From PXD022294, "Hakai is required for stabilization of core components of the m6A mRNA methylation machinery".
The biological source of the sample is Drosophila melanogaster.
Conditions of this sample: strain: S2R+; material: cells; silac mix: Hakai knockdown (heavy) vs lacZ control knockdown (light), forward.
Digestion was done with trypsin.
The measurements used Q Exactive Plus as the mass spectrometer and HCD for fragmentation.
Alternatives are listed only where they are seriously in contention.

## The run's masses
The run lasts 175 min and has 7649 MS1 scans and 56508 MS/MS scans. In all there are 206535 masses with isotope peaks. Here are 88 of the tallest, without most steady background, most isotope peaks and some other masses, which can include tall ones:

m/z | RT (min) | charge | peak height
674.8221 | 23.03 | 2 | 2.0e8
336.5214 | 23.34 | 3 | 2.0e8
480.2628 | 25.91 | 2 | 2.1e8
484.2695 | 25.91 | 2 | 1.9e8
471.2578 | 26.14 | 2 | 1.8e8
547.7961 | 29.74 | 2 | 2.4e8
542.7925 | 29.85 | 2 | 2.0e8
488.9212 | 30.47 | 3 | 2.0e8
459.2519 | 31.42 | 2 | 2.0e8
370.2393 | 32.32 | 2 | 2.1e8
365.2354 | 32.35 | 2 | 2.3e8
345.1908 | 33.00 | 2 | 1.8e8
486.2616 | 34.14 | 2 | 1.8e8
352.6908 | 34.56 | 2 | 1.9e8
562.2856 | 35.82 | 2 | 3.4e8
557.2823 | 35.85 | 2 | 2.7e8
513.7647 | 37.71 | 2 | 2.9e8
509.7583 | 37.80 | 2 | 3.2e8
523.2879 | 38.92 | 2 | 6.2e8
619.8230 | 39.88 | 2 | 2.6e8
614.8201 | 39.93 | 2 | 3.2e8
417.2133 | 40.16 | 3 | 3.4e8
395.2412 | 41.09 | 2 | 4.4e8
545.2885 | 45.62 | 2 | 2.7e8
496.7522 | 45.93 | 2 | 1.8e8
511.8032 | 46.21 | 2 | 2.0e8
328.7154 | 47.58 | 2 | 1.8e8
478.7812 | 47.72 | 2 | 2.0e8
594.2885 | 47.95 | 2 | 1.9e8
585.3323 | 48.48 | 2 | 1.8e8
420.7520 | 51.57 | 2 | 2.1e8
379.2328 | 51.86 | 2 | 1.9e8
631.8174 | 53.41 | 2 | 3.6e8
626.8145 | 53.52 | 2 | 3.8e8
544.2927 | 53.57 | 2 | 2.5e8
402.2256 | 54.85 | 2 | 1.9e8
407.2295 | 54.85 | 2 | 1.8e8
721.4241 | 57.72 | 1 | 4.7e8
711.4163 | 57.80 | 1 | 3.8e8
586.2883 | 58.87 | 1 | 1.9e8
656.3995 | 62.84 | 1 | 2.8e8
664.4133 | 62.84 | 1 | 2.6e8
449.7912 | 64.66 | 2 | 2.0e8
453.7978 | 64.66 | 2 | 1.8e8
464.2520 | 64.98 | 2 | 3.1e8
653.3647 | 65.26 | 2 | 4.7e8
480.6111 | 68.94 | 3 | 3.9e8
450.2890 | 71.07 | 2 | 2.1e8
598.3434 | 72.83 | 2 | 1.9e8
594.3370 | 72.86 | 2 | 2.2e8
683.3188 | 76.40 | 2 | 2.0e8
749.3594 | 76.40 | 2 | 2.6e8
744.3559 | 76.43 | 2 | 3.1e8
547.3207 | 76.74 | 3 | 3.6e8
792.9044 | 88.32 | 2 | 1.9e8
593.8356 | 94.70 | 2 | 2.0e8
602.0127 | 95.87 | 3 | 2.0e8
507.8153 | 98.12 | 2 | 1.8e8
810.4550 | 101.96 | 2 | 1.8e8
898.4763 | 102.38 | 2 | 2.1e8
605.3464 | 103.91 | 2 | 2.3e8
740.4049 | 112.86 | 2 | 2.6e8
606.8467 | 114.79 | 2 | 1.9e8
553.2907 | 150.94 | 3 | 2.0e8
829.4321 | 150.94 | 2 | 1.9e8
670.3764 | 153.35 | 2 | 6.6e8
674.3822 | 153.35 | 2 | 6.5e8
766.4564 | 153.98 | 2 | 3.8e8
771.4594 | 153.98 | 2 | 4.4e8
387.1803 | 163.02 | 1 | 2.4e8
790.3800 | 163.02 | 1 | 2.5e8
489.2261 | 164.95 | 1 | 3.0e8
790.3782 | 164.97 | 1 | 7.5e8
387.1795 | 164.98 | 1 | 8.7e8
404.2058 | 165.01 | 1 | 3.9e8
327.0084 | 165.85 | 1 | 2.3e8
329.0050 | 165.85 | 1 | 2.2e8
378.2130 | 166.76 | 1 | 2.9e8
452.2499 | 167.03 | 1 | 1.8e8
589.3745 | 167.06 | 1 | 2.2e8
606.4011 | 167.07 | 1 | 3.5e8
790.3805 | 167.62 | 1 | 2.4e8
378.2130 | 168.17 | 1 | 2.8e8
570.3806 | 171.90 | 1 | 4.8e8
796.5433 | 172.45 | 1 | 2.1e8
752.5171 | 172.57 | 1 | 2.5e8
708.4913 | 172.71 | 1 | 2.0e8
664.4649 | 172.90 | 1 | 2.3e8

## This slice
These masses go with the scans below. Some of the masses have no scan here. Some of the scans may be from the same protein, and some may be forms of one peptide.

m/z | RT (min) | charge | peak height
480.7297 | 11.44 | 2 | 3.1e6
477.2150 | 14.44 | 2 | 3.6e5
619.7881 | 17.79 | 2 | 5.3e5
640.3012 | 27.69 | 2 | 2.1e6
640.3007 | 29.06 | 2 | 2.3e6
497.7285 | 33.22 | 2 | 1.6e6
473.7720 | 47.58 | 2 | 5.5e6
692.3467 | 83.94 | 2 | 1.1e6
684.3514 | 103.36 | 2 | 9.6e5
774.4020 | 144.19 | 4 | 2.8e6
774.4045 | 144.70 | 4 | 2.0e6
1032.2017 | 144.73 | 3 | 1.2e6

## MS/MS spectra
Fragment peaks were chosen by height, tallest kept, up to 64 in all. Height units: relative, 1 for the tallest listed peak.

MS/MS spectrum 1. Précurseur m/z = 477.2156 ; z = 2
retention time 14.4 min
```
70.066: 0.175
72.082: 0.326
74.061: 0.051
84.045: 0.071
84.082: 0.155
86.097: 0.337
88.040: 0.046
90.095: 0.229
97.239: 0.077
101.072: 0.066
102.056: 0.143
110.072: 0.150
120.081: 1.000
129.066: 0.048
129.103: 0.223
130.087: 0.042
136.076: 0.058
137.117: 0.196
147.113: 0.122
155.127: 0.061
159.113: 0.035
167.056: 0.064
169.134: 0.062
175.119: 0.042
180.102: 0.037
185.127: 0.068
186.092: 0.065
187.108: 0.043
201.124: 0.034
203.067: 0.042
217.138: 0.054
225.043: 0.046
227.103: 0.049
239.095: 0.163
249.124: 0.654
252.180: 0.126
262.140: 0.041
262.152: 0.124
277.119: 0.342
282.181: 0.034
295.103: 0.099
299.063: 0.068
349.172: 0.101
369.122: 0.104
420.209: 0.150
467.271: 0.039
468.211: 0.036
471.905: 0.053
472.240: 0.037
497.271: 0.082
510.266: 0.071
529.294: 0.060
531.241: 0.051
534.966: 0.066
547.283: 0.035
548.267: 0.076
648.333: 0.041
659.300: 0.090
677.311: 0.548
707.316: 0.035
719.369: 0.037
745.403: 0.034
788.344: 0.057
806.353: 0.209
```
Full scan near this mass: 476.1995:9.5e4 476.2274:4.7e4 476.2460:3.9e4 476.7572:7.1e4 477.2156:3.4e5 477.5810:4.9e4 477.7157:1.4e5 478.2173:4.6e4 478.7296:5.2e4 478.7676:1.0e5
Peak labels: 120.081 [F immonium], 249.124 [a2], 677.311 [y6], 277.119 [b2], 129.103 [y1-H2O], 806.353 [y7], 84.082 [K-NH3 immonium], 420.209 [y4], 102.056 [E immonium], 147.113 [y1], 349.172 [y3], 659.300 [y6-H2O], 548.267 [y5], 84.045 [E-H2O immonium], 101.072 [Q immonium], 788.344 [y7-H2O], 531.241 [y5-NH3], 88.040 [D immonium], 203.067 [int(SD)], 130.087 [y1-NH3], 262.140 [y2], 468.211 [precursor-H2O++]
Putative peptide: FEQ[+0.9840]QASDK
Confidence: very strong, 99%
Other contenders: none

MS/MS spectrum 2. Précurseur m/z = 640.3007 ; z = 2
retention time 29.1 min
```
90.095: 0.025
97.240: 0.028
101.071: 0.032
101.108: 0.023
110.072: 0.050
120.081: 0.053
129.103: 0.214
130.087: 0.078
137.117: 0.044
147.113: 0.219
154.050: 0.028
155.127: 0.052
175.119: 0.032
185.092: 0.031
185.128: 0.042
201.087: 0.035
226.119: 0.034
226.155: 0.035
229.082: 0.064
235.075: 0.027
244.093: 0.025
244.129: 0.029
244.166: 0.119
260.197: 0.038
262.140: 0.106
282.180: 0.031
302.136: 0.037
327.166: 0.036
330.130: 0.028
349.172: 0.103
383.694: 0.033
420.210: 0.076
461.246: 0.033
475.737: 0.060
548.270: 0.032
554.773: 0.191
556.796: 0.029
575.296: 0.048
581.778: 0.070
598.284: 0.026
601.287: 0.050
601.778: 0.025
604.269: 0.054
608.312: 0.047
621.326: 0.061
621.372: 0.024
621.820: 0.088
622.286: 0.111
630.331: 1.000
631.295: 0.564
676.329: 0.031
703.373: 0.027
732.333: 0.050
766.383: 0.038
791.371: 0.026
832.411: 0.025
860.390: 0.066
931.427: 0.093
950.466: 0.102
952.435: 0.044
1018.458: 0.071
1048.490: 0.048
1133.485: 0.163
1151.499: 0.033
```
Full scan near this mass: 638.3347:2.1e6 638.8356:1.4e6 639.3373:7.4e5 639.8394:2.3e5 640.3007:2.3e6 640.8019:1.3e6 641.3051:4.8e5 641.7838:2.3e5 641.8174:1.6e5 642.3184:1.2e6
Against scan 1, the neutral mass is about 326.17 Da heavier. Shared peaks include that scan's y1, y2, y3, y4 and y5.
Peak labels: 631.295 [precursor-H2O++], 147.113 [y1], 129.103 [y1-H2O], 554.773 [y9++], 1133.485 [b9], 262.140 [y2], 349.172 [y3], 931.427 [b7], 130.087 [y1-NH3], 420.210 [y4], 1018.458 [b8], 860.390 [b6], 604.269 [b4], 120.081 [F immonium], 732.333 [b5], 952.435 [y8], 101.071 [Q immonium], 548.270 [y5], 676.329 [y6], 244.129 [y2-H2O], 101.108 [K immonium]
Putative peptide: [+42.0106]-ERFEQQASDK
Confidence: moderate, 65%
Other contenders: none

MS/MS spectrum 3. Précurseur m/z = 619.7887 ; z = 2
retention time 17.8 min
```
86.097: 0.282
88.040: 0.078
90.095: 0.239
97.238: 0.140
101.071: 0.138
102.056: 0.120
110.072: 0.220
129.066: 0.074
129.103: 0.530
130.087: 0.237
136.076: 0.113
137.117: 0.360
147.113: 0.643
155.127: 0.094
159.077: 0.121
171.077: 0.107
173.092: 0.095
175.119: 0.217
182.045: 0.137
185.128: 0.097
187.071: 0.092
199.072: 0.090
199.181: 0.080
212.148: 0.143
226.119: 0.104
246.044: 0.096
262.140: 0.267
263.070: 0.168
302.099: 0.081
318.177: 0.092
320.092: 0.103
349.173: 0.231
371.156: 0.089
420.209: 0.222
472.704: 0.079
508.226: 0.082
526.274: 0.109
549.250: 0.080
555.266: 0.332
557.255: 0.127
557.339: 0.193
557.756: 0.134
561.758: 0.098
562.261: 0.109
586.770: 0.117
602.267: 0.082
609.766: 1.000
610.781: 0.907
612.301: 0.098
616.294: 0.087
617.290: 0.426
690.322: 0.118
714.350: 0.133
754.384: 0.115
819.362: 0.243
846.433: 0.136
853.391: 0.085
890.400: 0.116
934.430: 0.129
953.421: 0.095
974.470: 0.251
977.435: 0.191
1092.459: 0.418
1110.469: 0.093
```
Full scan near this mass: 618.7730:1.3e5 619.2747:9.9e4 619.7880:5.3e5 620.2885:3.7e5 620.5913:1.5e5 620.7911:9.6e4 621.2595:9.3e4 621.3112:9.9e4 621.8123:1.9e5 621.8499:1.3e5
Compared with scan 1, this peptide measures about 285.15 Da heavier. Shared peaks include scan 1's y1, y2, y3 and y4. Moved by the same mass: scan 1's b2 to 562.261 (b4 here).
Peak labels: 610.781 [precursor-H2O++], 147.113 [y1], 129.103 [y1-H2O], 1092.459 [b9], 555.266 [y9++], 262.140 [y2], 819.362 [b6], 130.087 [y1-NH3], 349.173 [y3], 420.209 [y4], 977.435 [b8], 101.071 [Q immonium], 102.056 [a1], 690.322 [b5], 890.400 [b7], 562.261 [b4], 953.421 [y8], 549.250 [y5], 88.040 [D immonium]
Putative peptide: ERFEQQ[+0.9840]ASDK
Confidence: very strong, 99%
Other contenders: none

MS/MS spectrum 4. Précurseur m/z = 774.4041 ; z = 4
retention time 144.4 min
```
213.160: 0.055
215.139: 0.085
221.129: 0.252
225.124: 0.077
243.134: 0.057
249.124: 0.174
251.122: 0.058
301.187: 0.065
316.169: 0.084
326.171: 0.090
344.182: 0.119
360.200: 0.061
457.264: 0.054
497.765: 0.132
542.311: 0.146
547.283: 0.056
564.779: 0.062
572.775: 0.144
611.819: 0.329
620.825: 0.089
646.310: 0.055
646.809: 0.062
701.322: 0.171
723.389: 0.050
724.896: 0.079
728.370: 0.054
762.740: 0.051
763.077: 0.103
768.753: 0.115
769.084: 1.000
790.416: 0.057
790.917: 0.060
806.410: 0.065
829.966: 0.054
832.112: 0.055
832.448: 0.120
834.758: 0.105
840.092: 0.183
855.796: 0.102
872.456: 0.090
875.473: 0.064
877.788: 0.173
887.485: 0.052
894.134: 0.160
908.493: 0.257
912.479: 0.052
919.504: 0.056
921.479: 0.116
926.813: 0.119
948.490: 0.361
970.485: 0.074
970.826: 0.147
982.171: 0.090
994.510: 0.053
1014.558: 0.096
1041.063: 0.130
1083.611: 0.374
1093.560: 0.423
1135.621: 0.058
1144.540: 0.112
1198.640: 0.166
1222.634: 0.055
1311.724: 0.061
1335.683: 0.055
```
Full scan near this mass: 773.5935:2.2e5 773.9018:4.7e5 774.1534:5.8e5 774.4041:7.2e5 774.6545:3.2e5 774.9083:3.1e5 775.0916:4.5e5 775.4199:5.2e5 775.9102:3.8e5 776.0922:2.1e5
Peak labels: 840.092 [y22+++], 877.788 [y23+++], 701.322 [y6], 970.826 [y25+++ isotope], 572.775 [y10++], 926.813 [y24+++], 1144.540 [y10], 316.169 [b3], 970.485 [y25+++], 806.410 [y21+++], 646.809 [y11++ isotope], 360.200 [y3], 646.310 [y11++]
Putative peptide: LAMFLTDSNNIKEVLLFPAM[+15.9949]KPEDANR selected as M+1
Confidence: strong, 85%
Other contenders: none

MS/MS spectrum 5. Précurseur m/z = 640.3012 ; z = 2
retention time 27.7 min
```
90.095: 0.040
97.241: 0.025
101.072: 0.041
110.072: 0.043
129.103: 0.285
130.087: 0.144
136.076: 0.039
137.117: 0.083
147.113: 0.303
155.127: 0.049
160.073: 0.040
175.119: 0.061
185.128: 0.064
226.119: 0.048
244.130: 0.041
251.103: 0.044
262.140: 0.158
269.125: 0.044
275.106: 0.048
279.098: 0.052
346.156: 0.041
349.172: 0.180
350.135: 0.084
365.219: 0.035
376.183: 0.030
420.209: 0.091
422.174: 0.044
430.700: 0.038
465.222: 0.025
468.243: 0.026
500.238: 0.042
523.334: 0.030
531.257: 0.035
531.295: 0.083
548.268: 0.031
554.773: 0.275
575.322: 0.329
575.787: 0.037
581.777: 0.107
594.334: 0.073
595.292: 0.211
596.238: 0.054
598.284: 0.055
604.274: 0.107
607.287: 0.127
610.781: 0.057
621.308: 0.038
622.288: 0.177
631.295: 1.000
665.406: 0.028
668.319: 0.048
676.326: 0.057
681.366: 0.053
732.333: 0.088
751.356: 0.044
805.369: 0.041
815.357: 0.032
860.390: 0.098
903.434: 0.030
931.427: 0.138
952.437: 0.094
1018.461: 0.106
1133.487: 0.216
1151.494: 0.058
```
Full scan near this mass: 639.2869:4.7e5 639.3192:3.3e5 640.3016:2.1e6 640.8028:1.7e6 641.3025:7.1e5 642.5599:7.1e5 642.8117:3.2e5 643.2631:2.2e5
Relative to scan 3, the neutral mass is about 41.03 Da heavier. The peaks in common include scan 3's y1, y2, y3 and y4. Moved by the same mass: scan 3's b6 to 860.390, b7 to 931.427, b8 to 1018.461, b9 to 1133.487.
Peak labels: 631.295 [precursor-H2O++], 147.113 [y1], 129.103 [y1-H2O], 554.773 [y9++], 1133.487 [b9], 349.172 [y3], 262.140 [y2], 130.087 [y1-NH3], 931.427 [b7], 604.274 [b4], 1018.461 [b8], 860.390 [b6], 952.437 [y8], 420.209 [y4], 732.333 [b5], 676.326 [y6], 244.130 [y2-H2O], 805.369 [y7], 101.072 [Q immonium], 430.700 [b6++], 548.268 [y5], 903.434 [a7]
Putative peptide: [+42.0106]-ERFEQQASDK
Confidence: moderate, 70%
Other contenders: none

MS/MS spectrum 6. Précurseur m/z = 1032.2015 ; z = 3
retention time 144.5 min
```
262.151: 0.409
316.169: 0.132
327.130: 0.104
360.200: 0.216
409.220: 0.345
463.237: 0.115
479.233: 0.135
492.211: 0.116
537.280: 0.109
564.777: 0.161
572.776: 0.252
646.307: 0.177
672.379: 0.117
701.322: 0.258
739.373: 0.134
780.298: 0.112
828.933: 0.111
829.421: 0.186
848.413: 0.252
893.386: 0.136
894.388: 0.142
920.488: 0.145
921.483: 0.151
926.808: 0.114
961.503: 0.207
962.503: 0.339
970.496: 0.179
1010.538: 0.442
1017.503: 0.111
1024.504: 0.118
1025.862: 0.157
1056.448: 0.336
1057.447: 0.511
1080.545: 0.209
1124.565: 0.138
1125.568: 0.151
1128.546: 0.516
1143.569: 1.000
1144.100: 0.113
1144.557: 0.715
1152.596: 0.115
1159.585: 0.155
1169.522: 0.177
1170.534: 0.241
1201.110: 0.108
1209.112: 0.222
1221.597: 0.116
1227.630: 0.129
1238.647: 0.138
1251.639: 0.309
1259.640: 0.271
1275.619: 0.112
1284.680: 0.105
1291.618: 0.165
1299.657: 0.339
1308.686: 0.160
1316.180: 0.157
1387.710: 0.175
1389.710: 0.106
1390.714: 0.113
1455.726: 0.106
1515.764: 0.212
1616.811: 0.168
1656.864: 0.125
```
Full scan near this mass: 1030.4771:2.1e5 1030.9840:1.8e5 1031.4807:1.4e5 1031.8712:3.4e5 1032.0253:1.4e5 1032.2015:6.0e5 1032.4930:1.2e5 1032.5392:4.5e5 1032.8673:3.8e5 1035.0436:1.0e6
Peak labels: 1144.557 [y10], 1010.538 [precursor-CH4SO+++], 1259.640 [y22++], 701.322 [y6], 572.776 [y10++], 1209.112 [y21++], 360.200 [y3], 1080.545 [y10-CH4SO], 829.421 [y7], 970.496 [y25+++], 646.307 [y11++], 1291.618 [y11], 1025.862 [precursor-H2O+++], 1316.180 [y23++], 1124.565 [b20-NH3++], 739.373 [b13++], 316.169 [b3], 1227.630 [y22-CH4SO++], 463.237 [b4], 926.808 [y24+++], 1389.710 [y24++]
Putative peptide: LAMFLTDSNNIKEVLLFPAM[+15.9949]KPEDANR selected as M+1
Confidence: strong, 90%
Other contenders: none

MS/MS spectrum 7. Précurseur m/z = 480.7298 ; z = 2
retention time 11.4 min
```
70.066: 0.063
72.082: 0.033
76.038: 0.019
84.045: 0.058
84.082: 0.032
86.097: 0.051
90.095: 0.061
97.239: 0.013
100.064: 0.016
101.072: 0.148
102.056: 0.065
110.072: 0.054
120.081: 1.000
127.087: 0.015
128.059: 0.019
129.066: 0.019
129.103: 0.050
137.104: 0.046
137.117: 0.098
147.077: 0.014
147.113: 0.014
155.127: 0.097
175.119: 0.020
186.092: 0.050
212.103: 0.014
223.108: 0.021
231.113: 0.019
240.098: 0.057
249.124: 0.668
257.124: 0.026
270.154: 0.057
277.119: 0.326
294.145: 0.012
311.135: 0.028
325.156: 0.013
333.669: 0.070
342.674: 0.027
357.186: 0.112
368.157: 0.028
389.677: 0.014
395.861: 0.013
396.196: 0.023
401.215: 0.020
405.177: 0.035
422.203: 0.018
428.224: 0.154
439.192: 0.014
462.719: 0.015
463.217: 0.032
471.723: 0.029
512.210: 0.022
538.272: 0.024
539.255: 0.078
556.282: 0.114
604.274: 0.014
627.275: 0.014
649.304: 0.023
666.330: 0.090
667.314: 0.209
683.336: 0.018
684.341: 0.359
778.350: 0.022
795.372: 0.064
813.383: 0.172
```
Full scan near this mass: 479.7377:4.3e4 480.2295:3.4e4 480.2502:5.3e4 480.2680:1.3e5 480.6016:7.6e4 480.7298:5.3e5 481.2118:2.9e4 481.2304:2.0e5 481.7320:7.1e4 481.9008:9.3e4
Against scan 1, the neutral mass is about 7.03 Da heavier. The peaks in common include scan 1's b2. Moved by the same mass: scan 1's y6 to 684.341, y7 to 813.383.
Peak labels: 120.081 [F immonium], 249.124 [a2], 684.341 [y6], 277.119 [b2], 667.314 [y6-NH3], 813.383 [y7], 428.224 [y4], 101.072 [Q immonium], 556.282 [y5], 357.186 [y3], 137.117 [y1-H2O], 155.127 [y1], 666.330 [y6-H2O], 539.255 [y5-NH3], 333.669 [y6-H2O++], 102.056 [E immonium], 795.372 [y7-H2O], 84.045 [E-H2O immonium], 270.154 [y2], 405.177 [b3], 471.723 [precursor-H2O++], 342.674 [y6++], 257.124 [int(QQ)], 538.272 [y5-H2O], 604.274 [b5]
Putative peptide: FEQQASDK[+8.0142]
Confidence: very strong, 99%
Other contenders: none

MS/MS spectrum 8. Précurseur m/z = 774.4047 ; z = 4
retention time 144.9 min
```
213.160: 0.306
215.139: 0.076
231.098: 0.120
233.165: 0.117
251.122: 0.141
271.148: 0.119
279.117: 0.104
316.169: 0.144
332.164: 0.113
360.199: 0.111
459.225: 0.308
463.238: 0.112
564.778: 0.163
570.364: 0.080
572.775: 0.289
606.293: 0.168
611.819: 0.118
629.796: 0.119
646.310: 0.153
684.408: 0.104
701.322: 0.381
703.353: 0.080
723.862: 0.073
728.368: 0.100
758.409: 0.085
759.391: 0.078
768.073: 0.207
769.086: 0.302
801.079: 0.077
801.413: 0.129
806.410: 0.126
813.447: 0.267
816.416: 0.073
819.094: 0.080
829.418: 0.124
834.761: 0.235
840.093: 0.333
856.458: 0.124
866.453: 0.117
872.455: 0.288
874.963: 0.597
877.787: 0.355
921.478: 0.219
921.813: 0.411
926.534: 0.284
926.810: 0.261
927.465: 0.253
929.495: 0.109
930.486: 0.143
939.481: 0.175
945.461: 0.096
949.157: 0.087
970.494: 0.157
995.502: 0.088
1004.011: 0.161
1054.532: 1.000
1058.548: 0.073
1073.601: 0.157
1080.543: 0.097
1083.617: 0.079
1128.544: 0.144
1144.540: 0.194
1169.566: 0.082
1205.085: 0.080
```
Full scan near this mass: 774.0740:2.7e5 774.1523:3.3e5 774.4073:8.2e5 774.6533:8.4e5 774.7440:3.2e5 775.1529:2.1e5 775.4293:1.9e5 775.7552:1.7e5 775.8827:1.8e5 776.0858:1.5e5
Peak labels: 701.322 [y6], 877.787 [y23+++], 840.093 [y22+++], 572.775 [y10++], 926.810 [y24+++], 768.073 [y20+++], 1144.540 [y10], 970.494 [y25+++], 646.310 [y11++], 316.169 [b3], 806.410 [y21+++], 829.418 [y7], 463.238 [b4], 360.199 [y3], 1080.543 [y10-CH4SO], 759.391 [y13++]
Putative peptide: LAMFLTDSNNIKEVLLFPAM[+15.9949]KPEDANR selected as M+1
Confidence: strong, 85%
Other contenders: none

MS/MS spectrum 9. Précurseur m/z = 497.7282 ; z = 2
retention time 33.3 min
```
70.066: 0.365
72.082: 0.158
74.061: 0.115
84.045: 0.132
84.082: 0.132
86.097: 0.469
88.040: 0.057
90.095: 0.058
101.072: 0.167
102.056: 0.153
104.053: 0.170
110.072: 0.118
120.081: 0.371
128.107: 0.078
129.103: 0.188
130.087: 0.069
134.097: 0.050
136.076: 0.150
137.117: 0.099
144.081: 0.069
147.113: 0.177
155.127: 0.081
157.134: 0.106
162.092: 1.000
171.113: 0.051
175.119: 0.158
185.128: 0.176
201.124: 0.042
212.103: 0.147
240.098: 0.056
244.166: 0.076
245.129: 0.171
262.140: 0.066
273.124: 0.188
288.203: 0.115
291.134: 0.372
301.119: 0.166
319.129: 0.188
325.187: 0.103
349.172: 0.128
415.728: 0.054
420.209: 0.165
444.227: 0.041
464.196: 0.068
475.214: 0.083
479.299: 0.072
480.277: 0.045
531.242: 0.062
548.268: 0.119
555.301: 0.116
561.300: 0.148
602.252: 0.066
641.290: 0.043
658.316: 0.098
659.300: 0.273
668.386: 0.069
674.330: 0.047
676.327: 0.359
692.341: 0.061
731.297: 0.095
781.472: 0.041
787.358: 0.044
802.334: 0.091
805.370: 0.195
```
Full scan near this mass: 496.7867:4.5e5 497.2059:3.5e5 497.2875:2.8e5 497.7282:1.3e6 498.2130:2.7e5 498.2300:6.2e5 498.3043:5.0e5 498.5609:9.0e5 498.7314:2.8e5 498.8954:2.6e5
Compared with scan 1, this peptide measures about 41.03 Da heavier. The peaks in common include that scan's y1, y2, y3, y4 and y5.
Peak labels: 162.092 [a1], 291.134 [a2], 120.081 [F immonium], 676.327 [y6], 659.300 [y6-NH3], 805.370 [y7], 129.103 [y1-H2O], 319.129 [b2], 147.113 [y1], 101.072 [Q immonium], 301.119 [b2-H2O], 420.209 [y4], 102.056 [E immonium], 84.082 [K-NH3 immonium], 84.045 [E-H2O immonium], 349.172 [y3], 548.268 [y5], 658.316 [y6-H2O], 130.087 [y1-NH3], 262.140 [y2], 531.242 [y5-NH3], 88.040 [D immonium], 787.358 [y7-H2O]
Putative peptide: [+42.0106]-FEQQASDK
Confidence: moderate, 80%
Other contenders: none

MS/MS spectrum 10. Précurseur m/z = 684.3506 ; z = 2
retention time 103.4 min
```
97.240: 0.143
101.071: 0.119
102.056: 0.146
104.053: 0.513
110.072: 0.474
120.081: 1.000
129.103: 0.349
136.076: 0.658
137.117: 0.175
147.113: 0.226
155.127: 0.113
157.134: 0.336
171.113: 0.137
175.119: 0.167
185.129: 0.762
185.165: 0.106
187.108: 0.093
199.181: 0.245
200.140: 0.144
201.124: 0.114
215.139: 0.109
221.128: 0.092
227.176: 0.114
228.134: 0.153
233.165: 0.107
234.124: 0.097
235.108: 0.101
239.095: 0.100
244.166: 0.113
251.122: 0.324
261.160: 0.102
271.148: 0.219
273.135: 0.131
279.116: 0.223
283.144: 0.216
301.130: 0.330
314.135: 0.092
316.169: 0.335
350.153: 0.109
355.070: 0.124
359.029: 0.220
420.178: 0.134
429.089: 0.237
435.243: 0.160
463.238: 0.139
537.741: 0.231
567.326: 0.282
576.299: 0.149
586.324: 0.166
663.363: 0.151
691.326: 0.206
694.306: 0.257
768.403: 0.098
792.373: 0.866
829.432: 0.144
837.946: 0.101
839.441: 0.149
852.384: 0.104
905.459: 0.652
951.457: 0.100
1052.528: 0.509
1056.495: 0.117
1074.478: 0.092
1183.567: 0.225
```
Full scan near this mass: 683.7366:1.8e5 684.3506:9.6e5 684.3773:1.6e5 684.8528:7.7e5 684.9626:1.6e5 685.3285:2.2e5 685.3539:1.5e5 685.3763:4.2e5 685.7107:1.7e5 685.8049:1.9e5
Peak labels: 120.081 [F immonium], 792.373 [y7], 185.129 [b2], 905.459 [y8], 104.053 [M immonium], 1052.528 [y9], 129.103 [y1-H2O], 157.134 [a2], 316.169 [b3], 251.122 [int(MF-CO)], 147.113 [y1], 1183.567 [y10], 279.116 [int(MF)], 691.326 [y6], 435.243 [a4], 228.134 [int(NI)], 576.299 [y5], 200.140 [int(NI-CO)], 463.238 [b4], 215.139 [int(LT)], 350.153 [int(AMF)], 233.165 [int(FL-CO)], 261.160 [int(FL)]
Putative peptide: LAMFLTDSN[+0.9840]NIK
Confidence: weak, 60%
Other contenders: LAMFLTDSNN[+0.9840]IK (very weak, 35%)

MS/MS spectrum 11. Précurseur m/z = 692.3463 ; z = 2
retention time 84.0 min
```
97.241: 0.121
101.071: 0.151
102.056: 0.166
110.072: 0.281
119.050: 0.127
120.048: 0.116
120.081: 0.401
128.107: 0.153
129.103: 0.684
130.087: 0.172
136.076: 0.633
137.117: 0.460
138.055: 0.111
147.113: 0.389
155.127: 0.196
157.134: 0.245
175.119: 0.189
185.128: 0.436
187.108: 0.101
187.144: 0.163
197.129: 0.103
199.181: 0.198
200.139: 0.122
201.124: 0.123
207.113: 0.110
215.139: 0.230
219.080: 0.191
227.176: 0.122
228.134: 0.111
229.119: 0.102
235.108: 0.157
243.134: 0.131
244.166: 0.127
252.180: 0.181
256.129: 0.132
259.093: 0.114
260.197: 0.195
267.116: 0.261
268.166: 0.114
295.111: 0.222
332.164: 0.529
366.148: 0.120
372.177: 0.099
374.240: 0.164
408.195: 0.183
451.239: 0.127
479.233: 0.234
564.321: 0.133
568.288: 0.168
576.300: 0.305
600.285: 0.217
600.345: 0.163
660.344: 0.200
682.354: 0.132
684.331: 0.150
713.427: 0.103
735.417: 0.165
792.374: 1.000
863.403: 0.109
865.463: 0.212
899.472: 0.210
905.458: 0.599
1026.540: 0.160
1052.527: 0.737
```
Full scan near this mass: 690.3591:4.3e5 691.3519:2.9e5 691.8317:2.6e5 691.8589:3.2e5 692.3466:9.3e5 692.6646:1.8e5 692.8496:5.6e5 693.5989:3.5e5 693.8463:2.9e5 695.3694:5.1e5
Peak labels: 792.374 [y7], 1052.527 [y9], 129.103 [y1-H2O], 905.458 [y8], 332.164 [b3], 185.128 [b2], 120.081 [F immonium], 147.113 [y1], 576.300 [y5], 157.134 [a2], 479.233 [b4], 600.285 [y10++], 660.344 [precursor-CH4SO++], 260.197 [y2], 408.195 [int(M[+15.9949]FL)], 130.087 [y1-NH3], 568.288 [y10-CH4SO++], 374.240 [y3], 451.239 [a4], 366.148 [int(AM[+15.9949]F)], 268.166 [b3-CH4SO]
Putative peptide: LAM[+15.9949]FLTDSN[+0.9840]NIK
Confidence: strong, 90%
Other contenders: LAM[+15.9949]FLTDSNN[+0.9840]IK (very weak, 5%)

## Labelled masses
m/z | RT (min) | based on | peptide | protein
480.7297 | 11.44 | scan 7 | FEQQASDK[+8.0142] | LysRS
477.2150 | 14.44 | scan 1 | FEQ[+0.9840]QASDK | LysRS
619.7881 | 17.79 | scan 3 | ERFEQQ[+0.9840]ASDK | LysRS
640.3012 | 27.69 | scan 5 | [+42.0106]-ERFEQQASDK (uncertain) | LysRS, if the peptide is right
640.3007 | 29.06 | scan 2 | [+42.0106]-ERFEQQASDK (uncertain) | LysRS, if the peptide is right
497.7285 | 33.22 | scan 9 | [+42.0106]-FEQQASDK (uncertain) | LysRS, if the peptide is right
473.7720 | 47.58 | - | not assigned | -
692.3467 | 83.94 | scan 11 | LAM[+15.9949]FLTDSN[+0.9840]NIK (site uncertain) | LysRS
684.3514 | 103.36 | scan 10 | LAMFLTDSN[+0.9840]NIK (site uncertain) | LysRS
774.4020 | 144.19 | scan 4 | LAMFLTDSNNIKEVLLFPAM[+15.9949]KPEDANR selected as M+1 | LysRS
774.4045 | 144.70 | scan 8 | LAMFLTDSNNIKEVLLFPAM[+15.9949]KPEDANR selected as M+1 | LysRS
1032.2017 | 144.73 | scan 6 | LAMFLTDSNNIKEVLLFPAM[+15.9949]KPEDANR selected as M+1 | LysRS

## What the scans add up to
- Scans 1, 3, 4, 6, 7, 8, 10 and 11: 4 peptides of Lysine--tRNA ligase (LysRS, Q8SXM8). These scans cover residues 493-502 and 537-563 of its 574 residues. Scans 2, 5 and 9 may belong here too.